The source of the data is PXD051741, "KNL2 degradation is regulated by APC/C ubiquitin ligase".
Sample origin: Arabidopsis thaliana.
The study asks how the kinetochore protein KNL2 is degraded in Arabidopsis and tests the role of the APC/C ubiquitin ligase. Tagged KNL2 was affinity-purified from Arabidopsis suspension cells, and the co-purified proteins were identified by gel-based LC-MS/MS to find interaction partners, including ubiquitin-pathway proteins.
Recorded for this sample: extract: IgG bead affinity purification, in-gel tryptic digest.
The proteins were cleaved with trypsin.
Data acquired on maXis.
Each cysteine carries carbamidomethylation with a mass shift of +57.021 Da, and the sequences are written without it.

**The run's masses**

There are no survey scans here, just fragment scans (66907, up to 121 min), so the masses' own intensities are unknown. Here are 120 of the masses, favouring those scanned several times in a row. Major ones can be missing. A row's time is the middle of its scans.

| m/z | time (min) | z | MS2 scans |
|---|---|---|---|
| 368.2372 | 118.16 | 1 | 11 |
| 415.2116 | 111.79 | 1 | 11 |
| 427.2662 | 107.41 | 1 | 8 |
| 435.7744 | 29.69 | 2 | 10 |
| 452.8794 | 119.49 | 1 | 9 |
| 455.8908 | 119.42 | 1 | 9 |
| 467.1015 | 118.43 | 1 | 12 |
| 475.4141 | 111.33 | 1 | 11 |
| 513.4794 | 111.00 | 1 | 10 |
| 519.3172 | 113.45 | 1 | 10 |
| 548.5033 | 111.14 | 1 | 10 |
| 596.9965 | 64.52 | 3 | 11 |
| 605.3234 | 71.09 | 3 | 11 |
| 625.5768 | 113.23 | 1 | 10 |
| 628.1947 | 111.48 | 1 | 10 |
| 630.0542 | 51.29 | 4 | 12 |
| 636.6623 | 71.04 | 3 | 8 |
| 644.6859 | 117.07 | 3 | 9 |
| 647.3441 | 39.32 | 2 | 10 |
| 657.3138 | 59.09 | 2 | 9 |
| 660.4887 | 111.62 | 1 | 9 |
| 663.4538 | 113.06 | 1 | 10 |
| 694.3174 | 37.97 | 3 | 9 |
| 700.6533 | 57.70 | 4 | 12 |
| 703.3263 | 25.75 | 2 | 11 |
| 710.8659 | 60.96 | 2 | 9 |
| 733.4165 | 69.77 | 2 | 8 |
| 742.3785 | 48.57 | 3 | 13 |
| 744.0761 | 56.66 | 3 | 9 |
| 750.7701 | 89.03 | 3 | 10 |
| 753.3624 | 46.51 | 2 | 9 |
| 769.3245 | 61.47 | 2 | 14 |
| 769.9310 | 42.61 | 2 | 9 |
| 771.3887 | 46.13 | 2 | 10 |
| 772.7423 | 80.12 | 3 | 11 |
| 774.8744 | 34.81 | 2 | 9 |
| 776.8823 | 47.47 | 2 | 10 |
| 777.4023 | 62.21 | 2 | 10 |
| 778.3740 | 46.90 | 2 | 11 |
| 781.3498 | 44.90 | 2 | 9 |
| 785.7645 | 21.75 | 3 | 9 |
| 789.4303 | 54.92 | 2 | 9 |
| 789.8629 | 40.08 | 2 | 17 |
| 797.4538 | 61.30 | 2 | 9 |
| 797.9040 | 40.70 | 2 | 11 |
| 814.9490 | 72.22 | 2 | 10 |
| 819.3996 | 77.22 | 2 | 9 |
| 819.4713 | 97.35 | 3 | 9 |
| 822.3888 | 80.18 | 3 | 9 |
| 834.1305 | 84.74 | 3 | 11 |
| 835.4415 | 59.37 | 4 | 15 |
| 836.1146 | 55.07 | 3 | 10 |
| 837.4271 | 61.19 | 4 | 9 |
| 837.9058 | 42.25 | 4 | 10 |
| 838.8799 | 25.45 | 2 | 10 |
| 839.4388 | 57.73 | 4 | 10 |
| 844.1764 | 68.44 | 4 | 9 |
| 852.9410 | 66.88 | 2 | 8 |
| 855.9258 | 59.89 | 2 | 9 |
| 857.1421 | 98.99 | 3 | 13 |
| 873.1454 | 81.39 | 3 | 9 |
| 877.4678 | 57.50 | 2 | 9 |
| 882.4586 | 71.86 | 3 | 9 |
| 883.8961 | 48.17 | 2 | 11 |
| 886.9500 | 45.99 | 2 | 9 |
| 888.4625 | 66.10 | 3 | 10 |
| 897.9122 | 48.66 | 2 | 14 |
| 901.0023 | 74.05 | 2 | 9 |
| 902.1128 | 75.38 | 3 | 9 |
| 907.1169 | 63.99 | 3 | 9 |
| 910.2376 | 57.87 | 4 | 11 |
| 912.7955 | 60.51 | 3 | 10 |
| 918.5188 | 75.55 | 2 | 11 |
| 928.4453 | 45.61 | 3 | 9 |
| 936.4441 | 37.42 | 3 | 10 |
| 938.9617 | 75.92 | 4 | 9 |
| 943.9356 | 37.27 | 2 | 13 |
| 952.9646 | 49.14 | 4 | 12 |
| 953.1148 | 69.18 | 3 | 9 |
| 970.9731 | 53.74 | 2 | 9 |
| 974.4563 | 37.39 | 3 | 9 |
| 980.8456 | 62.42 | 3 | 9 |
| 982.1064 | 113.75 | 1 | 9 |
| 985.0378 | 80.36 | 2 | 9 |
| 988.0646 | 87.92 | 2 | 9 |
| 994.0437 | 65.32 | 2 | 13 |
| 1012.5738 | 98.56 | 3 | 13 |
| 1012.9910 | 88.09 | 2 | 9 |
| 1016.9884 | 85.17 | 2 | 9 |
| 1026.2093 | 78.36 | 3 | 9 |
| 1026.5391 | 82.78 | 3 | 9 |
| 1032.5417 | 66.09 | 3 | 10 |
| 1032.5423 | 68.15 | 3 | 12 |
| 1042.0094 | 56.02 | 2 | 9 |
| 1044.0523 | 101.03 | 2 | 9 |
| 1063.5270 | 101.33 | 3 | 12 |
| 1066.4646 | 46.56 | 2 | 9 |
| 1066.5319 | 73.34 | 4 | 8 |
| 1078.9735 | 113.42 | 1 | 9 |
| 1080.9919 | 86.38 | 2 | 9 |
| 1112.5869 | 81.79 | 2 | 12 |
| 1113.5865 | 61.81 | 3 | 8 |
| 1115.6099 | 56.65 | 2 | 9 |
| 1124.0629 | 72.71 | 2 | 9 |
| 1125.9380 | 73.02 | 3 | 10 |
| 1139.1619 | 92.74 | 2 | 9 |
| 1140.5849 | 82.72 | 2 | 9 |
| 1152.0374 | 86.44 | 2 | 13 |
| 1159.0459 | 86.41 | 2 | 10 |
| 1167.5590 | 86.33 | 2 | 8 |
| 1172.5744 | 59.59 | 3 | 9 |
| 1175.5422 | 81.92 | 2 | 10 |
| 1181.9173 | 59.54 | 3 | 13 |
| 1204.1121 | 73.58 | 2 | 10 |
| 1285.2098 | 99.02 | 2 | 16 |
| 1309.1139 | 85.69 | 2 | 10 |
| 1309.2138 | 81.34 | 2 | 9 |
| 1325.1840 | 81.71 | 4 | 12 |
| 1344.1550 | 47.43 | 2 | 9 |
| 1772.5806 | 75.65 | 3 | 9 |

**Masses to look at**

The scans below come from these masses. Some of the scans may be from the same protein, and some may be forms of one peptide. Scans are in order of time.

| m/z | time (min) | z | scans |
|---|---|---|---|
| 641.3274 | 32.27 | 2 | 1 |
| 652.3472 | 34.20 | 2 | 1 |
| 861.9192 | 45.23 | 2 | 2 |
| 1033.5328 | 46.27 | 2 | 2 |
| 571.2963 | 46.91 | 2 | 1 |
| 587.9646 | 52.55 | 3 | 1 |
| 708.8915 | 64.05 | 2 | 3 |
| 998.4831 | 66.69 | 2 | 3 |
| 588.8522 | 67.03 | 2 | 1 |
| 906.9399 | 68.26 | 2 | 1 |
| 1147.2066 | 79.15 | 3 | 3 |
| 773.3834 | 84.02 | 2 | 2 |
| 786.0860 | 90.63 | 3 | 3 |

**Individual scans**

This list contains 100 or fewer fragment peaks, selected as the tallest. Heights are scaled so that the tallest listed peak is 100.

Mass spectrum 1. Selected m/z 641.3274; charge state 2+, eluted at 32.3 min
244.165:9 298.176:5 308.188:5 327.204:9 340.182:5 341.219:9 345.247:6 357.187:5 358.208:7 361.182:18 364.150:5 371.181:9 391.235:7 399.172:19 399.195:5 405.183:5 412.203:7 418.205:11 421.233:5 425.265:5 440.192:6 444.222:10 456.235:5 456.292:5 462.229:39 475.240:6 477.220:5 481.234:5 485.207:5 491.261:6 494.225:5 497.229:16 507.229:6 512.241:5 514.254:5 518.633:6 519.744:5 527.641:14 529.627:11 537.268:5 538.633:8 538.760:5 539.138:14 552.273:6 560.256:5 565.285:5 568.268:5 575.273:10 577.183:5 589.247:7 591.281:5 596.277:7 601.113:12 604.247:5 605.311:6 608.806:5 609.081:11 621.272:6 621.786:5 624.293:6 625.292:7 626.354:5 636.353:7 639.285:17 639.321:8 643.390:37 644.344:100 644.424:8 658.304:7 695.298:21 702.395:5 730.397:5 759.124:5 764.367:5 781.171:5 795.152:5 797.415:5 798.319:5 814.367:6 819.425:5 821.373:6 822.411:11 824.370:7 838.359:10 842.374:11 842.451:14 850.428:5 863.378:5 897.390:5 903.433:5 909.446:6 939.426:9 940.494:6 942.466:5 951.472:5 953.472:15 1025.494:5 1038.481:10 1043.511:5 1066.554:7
Annotation: 244.17 (y2 +PK), 702.40 (y6), 695.30 (b6), 842.37 (b7 +F), 939.43 (b8 +P), 1038.48 (b9 +V), 519.74 (b9++), 568.27 (b10++ +P), 822.41 (y7-NH3), 951.47 (y8-NH3), 824.37 (b7-H2O), 814.37 (a7)
Peptide matches:
1. ALEEHDFPVPK [very likely]

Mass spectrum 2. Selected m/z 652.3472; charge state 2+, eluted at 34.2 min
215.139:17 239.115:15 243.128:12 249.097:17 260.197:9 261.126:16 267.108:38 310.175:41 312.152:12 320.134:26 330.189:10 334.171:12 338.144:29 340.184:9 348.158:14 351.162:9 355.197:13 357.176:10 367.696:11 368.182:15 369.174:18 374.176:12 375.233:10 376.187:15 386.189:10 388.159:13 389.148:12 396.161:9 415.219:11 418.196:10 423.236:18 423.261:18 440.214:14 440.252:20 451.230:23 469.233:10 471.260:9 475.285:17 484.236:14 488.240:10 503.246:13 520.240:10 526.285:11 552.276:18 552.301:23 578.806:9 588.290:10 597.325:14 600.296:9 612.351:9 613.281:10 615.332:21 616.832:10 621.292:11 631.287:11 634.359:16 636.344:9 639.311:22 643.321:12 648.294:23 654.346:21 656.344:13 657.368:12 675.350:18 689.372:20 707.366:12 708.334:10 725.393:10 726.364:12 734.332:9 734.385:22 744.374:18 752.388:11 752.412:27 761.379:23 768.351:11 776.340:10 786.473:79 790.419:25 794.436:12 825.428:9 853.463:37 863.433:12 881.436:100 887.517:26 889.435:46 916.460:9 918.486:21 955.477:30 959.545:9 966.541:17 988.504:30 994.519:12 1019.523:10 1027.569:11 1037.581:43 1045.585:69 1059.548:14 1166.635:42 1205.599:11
Annotation: 310.18 (y2 +YK), 423.26 (y3 +I), 552.30 (y4 +E), 752.41 (y6 +SL), 853.46 (y7 +T), 966.54 (y8 +I), 1037.58 (y9 +A), 1166.64 (y10 +E), 267.11 (b2 +HE), 338.14 (b3 +A), 451.23 (b4 +I), 552.28 (b5 +T), 639.31 (b6 +S), 752.39 (b7 +L), 881.44 (b8 +E), 994.52 (b9 +I), 249.10 (b2-H2O), 320.13 (b3-H2O), 621.29 (b6-H2O), 734.39 (b7-H2O), 367.70 (b7-H2O++), 863.43 (b8-H2O), 239.12 (a2), 423.24 (a4), 415.22 (int EAIT)
Peptide matches:
1. HEAITSLEIYK [near certain]
Probable second peptide in the scan: ELAVQIQEESR (2+, m/z 651.34): 648.29 (y5), 761.38 (y6), 889.44 (y7), 988.50 (y8)

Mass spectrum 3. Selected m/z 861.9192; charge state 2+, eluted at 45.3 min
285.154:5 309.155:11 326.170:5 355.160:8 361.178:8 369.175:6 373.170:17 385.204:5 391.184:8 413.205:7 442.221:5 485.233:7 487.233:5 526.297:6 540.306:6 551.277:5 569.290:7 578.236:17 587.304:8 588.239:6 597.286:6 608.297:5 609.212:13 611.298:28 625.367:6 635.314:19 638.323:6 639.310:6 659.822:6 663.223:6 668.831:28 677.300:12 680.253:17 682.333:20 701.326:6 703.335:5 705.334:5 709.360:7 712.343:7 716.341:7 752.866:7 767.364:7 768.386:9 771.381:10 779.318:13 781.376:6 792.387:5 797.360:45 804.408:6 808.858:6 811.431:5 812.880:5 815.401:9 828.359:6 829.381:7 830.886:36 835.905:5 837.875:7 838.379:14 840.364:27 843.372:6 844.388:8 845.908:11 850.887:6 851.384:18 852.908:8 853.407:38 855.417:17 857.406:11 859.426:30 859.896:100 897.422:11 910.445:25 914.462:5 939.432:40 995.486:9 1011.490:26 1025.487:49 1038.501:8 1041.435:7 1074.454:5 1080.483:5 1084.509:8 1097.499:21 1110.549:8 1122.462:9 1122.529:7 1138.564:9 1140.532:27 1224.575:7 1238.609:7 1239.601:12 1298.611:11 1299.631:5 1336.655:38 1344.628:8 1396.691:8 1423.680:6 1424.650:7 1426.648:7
Annotation: 638.32 (y6), 767.36 (y7 +E), 995.49 (y9 +DL), 1238.61 (y11 +DK), 804.41 (y15++), 485.23 (b5), 843.37 (b8 +DKD), 611.30 (y11-NH3++), 939.43 (b9-NH3), 852.91 (p-H2O++), 853.41 (p-NH3++)
Peptide matches:
1. DANALDKDLEASGFTR [very likely]

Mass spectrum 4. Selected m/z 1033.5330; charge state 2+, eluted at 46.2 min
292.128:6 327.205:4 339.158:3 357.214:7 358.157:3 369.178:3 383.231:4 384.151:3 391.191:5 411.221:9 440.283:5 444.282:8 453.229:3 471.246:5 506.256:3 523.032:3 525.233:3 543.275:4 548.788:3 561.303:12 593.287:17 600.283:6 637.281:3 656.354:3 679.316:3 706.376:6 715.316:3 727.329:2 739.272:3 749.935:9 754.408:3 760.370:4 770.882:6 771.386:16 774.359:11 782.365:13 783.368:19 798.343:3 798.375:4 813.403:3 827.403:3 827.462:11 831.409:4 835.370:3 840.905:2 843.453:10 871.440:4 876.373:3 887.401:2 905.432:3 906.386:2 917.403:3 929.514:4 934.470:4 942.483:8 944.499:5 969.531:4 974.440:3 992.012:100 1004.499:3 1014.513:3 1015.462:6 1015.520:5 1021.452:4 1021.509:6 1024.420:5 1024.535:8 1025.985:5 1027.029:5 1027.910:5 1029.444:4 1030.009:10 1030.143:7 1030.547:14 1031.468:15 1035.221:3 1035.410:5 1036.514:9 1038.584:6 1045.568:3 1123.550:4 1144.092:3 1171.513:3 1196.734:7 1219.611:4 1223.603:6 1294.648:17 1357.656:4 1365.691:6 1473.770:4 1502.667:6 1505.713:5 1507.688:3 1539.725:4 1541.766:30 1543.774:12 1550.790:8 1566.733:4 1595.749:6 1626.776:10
Annotation: 506.26 (y4), 593.29 (y5 +S), 706.38 (y6 +I), 934.47 (y8 +DI), 1021.51 (y9 +S), 1223.60 (y11 +TT), 1294.65 (y12 +A), 1365.69 (y13 +A), 1539.73 (y15 +SS), 1626.78 (y16 +S), 327.21 (b4), 440.28 (b5 +L), 843.45 (b10), 944.50 (b11 +T), 1045.57 (b12 +T), 1473.77 (b16), 1004.50 (y9-NH3), 754.41 (b9-H2O), 1024.54 (p-H2O++)
Peptide matches:
1. IAAALSSSAATTSDIISTTER [near certain]

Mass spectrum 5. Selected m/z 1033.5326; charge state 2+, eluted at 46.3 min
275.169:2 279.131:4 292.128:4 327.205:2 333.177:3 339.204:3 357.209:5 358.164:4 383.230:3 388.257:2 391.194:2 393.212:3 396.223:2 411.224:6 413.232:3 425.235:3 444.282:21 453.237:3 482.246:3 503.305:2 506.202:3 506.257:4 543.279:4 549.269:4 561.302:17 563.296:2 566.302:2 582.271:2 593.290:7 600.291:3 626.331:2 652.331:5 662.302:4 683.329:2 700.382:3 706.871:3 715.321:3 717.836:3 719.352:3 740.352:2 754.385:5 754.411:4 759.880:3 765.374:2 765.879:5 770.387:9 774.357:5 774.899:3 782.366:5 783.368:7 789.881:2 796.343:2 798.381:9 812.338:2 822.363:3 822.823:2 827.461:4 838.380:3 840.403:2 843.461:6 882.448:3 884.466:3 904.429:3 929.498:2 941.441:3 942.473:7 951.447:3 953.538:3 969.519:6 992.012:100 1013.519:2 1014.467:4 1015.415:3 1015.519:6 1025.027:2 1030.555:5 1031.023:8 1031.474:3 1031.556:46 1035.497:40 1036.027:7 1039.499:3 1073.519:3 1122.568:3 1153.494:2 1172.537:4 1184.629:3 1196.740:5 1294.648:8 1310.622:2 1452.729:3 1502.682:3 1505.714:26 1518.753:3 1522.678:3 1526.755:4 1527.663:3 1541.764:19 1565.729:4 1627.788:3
Same precursor as scan 4 and at about the same time. The peaks in common include that scan's b4, b10, y4, y5 and y12.
Annotation: 506.26 (y4), 593.29 (y5 +S), 1122.57 (y10), 1294.65 (y12 +AT), 1452.73 (y14 +SA), 770.39 (y15++ +S), 327.21 (b4), 843.46 (b10), 754.41 (b9-H2O), 1025.03 (p-NH3++)
Peptide matches:
1. IAAALSSSAATTSDIISTTER [very likely]

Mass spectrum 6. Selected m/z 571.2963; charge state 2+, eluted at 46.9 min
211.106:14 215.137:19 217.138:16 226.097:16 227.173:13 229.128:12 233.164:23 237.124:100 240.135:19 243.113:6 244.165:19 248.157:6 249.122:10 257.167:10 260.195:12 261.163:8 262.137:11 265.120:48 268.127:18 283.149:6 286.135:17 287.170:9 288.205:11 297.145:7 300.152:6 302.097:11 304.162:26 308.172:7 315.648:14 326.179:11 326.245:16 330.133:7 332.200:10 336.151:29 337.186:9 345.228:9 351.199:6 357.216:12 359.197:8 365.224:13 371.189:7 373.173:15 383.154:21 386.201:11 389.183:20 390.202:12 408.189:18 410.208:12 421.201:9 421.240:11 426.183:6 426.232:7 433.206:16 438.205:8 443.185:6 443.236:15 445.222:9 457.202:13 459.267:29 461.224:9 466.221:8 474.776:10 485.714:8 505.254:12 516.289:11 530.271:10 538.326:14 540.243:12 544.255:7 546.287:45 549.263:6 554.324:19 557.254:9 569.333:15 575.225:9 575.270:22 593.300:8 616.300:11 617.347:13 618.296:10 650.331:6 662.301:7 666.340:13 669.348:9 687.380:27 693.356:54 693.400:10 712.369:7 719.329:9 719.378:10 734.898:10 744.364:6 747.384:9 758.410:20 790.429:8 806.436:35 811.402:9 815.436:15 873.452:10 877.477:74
Annotation: 304.16 (y2 +ER), 433.21 (y3 +E), 546.29 (y4 +L), 693.36 (y5 +F), 806.44 (y6 +L), 877.48 (y7 +A), 265.12 (b2 +TY), 336.15 (b3 +A), 237.12 (a2), 390.20 (int FLE)
Peptide matches:
1. TYALFLEER [near certain]

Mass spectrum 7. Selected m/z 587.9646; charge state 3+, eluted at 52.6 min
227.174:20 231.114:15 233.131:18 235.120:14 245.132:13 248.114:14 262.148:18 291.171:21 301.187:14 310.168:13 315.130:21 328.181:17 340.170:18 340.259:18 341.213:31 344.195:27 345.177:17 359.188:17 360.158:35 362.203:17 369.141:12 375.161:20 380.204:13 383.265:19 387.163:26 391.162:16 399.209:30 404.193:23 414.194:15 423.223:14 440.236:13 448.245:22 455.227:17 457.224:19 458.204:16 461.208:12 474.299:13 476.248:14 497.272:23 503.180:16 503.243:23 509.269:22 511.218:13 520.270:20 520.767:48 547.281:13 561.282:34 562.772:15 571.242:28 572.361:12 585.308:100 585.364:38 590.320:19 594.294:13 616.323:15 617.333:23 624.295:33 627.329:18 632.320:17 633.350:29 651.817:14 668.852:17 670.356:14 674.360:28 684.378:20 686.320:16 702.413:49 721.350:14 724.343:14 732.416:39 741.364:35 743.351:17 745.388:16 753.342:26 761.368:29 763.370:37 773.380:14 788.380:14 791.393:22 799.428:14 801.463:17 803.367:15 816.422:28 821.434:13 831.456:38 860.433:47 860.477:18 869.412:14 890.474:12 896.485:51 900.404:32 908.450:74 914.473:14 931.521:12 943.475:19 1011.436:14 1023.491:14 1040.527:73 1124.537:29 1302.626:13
Annotation: 399.21 (y3 +SHR), 585.31 (y5 +SV), 684.38 (y6 +V), 943.48 (y8 +QM), 1040.53 (y9 +P), 520.77 (y9++), 1302.63 (y11 +DF), 651.82 (y11++), 721.35 (b6), 1023.49 (y9-NH3)
Peptide matches:
1. ITMIDFPQMVSVSHR as its M+1 isotope [near certain]

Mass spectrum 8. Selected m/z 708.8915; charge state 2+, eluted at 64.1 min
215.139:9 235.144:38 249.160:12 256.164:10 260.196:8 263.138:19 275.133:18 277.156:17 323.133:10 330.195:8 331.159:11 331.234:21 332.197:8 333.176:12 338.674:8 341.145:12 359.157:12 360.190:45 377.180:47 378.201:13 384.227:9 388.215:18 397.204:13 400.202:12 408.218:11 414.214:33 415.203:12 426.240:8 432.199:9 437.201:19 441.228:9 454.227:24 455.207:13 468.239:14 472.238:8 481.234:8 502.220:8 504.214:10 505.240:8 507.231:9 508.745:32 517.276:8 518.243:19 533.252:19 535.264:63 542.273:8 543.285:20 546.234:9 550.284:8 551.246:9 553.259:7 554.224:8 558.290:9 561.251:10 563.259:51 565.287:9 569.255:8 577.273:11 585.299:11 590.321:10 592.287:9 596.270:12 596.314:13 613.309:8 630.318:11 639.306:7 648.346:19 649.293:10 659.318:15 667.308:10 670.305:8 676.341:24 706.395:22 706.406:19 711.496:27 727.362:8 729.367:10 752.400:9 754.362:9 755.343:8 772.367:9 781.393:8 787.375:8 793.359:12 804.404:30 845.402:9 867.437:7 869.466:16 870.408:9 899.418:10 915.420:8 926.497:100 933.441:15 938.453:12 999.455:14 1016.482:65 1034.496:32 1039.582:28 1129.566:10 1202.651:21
Annotation: 260.20 (y2 +IK), 331.23 (y3 +A), 706.41 (y6 +DFL), 869.47 (y7 +Y), 926.50 (y8 +G), 1039.58 (y9 +L), 1202.65 (y10 +Y), 215.14 (b2 +LT), 378.20 (b3 +Y), 426.24 (y7-H2O++), 360.19 (b3-H2O)
Peptide matches:
1. LTYLGYDFLAIK [near certain]

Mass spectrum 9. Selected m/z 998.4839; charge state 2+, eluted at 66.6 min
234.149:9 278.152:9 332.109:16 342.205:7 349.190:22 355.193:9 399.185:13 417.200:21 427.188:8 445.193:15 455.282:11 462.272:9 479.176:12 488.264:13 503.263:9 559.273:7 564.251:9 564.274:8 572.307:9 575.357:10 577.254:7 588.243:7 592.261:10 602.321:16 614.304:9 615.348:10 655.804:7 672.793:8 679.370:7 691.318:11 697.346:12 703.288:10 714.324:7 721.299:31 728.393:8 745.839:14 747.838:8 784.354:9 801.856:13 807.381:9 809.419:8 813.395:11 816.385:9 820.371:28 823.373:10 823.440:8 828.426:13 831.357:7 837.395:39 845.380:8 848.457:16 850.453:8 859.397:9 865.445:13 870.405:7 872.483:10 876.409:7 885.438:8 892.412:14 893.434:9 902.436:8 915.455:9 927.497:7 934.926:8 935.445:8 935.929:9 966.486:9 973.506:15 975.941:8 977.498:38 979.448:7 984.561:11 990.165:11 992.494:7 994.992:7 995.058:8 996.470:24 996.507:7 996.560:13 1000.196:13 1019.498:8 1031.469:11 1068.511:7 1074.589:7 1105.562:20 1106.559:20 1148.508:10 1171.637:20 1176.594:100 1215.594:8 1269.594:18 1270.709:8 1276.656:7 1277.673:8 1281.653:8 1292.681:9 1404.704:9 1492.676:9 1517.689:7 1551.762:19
Annotation: 278.15 (y2 +MK), 349.19 (y3 +A), 462.27 (y4 +L), 575.36 (y5 +I), 848.46 (y8 +DGT), 977.50 (y9 +E), 1105.56 (y10 +Q), 1176.59 (y11 +A), 1404.70 (y13 +EV), 1551.76 (y14 +F), 332.11 (b3 +ESD), 445.19 (b4 +I), 592.26 (b5 +F), 721.30 (b6 +E), 820.37 (b7 +V), 1148.51 (b10 +AQE), 427.19 (b4-H2O), 703.29 (b6-H2O), 417.20 (a4), 1106.56 (y10 isotope)
Peptide matches:
1. ESDIFEVAQEDGTILAMK [near certain]

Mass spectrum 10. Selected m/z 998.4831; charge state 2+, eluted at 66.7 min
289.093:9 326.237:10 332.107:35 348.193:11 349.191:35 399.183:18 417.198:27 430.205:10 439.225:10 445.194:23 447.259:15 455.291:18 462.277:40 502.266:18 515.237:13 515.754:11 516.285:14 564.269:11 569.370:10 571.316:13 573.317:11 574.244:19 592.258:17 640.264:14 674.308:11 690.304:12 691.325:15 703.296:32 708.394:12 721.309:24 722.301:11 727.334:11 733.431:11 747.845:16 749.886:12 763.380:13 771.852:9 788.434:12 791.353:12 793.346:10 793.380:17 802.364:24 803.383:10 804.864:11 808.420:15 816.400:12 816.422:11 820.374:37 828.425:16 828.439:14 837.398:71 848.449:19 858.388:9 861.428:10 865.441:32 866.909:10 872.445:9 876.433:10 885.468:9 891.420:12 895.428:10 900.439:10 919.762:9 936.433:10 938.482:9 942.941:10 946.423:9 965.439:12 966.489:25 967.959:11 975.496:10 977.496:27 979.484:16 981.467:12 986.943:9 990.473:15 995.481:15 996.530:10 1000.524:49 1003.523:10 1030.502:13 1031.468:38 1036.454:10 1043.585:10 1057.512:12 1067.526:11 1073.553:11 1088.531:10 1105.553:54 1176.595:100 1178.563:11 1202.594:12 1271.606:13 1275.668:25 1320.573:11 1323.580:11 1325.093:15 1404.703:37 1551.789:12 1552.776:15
The same precursor as scan 9 and at about the same time. The peaks in common include scan 9's y3, y4, y8, y9, y10, y11, y13 and y14.
Annotation: 349.19 (y3 +AMK), 462.28 (y4 +L), 733.43 (y7 +GTI), 848.45 (y8 +D), 977.50 (y9 +E), 1105.55 (y10 +Q), 1176.60 (y11 +A), 1275.67 (y12 +V), 1404.70 (y13 +E), 1551.79 (y14 +F), 332.11 (b3 +ESD), 445.19 (b4 +I), 592.26 (b5 +F), 721.31 (b6 +E), 820.37 (b7 +V), 891.42 (b8 +A), 1320.57 (b12), 1088.53 (y10-NH3), 574.24 (b5-H2O), 703.30 (b6-H2O), 802.36 (b7-H2O), 417.20 (a4), 564.27 (a5)
Peptide matches:
1. ESDIFEVAQEDGTILAMK [near certain]

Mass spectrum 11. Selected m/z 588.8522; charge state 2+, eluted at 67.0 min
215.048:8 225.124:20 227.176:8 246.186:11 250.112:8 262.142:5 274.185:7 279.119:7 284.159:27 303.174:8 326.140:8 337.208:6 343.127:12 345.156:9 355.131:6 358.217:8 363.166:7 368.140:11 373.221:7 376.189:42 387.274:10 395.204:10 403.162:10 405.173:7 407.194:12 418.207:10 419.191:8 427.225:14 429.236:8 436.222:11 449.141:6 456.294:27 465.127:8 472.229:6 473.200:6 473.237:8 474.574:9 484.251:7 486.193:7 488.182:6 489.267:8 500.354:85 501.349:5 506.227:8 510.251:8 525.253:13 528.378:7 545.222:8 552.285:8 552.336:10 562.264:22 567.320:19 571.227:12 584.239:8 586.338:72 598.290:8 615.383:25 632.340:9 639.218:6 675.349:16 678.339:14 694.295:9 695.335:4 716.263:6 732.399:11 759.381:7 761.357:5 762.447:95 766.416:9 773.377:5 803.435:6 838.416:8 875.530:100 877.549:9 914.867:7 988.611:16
Annotation: 274.19 (y2 +VR), 387.27 (y3 +L), 500.35 (y4 +L), 615.38 (y5 +D), 762.45 (y6 +F), 875.53 (y7 +L), 988.61 (y8 +I), 284.16 (b3-H2O), 489.27 (int ILFD)
Peptide matches:
1. STILFDLLVR [near certain]

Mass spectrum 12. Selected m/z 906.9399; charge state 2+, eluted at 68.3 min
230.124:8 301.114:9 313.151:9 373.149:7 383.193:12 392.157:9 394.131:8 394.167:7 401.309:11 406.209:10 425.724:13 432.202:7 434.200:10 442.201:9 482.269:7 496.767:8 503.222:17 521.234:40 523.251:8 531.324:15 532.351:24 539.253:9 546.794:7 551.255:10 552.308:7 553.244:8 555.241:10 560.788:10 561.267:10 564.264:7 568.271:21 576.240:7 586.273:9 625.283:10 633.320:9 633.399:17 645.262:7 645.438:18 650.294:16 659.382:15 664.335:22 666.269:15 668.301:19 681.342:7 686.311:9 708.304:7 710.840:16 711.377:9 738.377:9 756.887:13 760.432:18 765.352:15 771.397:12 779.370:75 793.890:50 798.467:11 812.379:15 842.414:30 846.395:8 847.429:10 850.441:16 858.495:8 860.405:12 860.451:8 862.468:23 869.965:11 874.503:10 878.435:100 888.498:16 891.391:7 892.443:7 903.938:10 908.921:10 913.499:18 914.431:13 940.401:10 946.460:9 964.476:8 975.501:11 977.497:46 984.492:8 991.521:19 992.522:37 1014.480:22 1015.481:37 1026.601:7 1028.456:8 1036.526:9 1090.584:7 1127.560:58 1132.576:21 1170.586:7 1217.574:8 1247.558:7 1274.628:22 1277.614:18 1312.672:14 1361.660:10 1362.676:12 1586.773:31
Annotation: 681.34 (y5), 812.38 (y6 +M), 1014.48 (y8 +TT), 1127.56 (y9 +L), 1274.63 (y10 +F), 1361.66 (y11 +S), 1586.77 (y13 +PQ), 793.89 (y13++), 842.41 (y14++ +P), 686.31 (b6), 434.20 (b4-H2O), 521.23 (b5-H2O), 668.30 (b6-H2O), 313.15 (int PQS)
Peptide matches:
1. EPPQSFLTTMEEYIK [near certain]

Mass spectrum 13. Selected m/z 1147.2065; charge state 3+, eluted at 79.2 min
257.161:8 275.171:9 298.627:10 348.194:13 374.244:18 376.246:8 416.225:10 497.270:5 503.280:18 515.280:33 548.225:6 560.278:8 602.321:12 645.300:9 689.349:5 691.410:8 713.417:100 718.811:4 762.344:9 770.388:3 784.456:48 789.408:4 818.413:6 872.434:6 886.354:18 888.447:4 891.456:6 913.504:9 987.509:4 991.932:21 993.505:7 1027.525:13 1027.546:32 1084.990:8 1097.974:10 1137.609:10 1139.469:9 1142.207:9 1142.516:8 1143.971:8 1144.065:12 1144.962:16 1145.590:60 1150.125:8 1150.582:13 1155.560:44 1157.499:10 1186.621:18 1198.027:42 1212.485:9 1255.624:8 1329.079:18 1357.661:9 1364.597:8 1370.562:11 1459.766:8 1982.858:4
Annotation: -
Peptide matches: not identified

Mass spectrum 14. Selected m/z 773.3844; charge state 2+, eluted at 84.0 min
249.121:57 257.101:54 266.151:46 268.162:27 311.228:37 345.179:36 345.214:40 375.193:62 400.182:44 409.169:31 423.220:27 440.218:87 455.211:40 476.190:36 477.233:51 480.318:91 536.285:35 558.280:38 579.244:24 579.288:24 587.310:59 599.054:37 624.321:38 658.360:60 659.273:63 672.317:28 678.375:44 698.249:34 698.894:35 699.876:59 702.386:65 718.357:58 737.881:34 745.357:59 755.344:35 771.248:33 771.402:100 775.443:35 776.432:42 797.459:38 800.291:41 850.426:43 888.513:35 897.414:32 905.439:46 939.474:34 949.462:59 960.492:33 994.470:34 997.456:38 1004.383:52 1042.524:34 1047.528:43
Annotation: -
Peptide matches: no reliable match

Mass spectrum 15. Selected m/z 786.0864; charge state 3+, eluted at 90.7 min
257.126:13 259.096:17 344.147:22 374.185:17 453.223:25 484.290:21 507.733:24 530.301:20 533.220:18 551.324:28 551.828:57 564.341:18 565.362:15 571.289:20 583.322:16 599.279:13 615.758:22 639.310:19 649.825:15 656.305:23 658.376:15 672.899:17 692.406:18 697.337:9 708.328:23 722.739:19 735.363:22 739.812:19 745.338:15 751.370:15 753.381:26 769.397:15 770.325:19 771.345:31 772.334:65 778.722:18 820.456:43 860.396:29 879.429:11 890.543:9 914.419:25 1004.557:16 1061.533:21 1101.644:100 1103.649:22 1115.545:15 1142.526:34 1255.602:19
Annotation: 564.34 (y4), 692.41 (y5 +Q), 820.46 (y6 +Q), 1101.64 (y9 +PAL), 551.32 (y9++), 344.15 (b3 +DLD), 772.33 (b7), 1142.53 (b10 +LEQ), 1255.60 (b11 +L)
Peptide matches:
1. DLDGEELLEQLPALQQLLYR [very likely]

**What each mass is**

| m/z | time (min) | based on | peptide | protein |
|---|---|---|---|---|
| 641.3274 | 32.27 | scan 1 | ALEEHDFPVPK | Serine/threonine-protein kinase RIO2 (A0A7G2EQ83) |
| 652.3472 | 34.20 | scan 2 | HEAITSLEIYK | At2g01600 |
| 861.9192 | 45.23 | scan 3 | DANALDKDLEASGFTR | Serine/threonine-protein kinase RIO2 (A0A7G2EQ83) |
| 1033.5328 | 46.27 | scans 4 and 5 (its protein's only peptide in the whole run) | IAAALSSSAATTSDIISTTER | COG6 (rests on one peptide) |
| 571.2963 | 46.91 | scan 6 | TYALFLEER | At2g01600 (or a close relative) |
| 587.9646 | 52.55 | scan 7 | ITMIDFPQMVSVSHR as its M+1 isotope | Serine/threonine-protein kinase RIO2 (A0A7G2EQ83) |
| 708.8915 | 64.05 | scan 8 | LTYLGYDFLAIK | Serine/threonine-protein kinase RIO2 (A0A7G2EQ83) |
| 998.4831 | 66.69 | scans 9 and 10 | ESDIFEVAQEDGTILAMK | Serine/threonine-protein kinase RIO2 (A0A7G2EQ83) |
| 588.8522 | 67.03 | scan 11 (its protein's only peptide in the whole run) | STILFDLLVR | At2g15630 (rests on one peptide) |
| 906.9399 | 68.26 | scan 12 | EPPQSFLTTMEEYIK | At2g01600 |
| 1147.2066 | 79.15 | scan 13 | unknown | - |
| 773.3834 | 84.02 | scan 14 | unknown | - |
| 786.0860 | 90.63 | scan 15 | DLDGEELLEQLPALQQLLYR | At2g01600 |

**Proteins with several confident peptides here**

- Scans 1, 3, 7, 8, 9 and 10: 5 peptides of Serine/threonine-protein kinase RIO2 (AT9943_LOCUS13319, A0A7G2EQ83). These scans cover residues 73-84, 104-121, 165-175, 240-254 and 305-320 of its 857 residues.
- Scans 2, 6, 12 and 15: 4 peptides of Putative clathrin assembly protein At2g01600 (At2g01600, Q8LBH2). These scans cover residues 142-150, 182-201, 252-262 and 294-308 of its 571 residues. 1 of the peptides could also come from a close relative.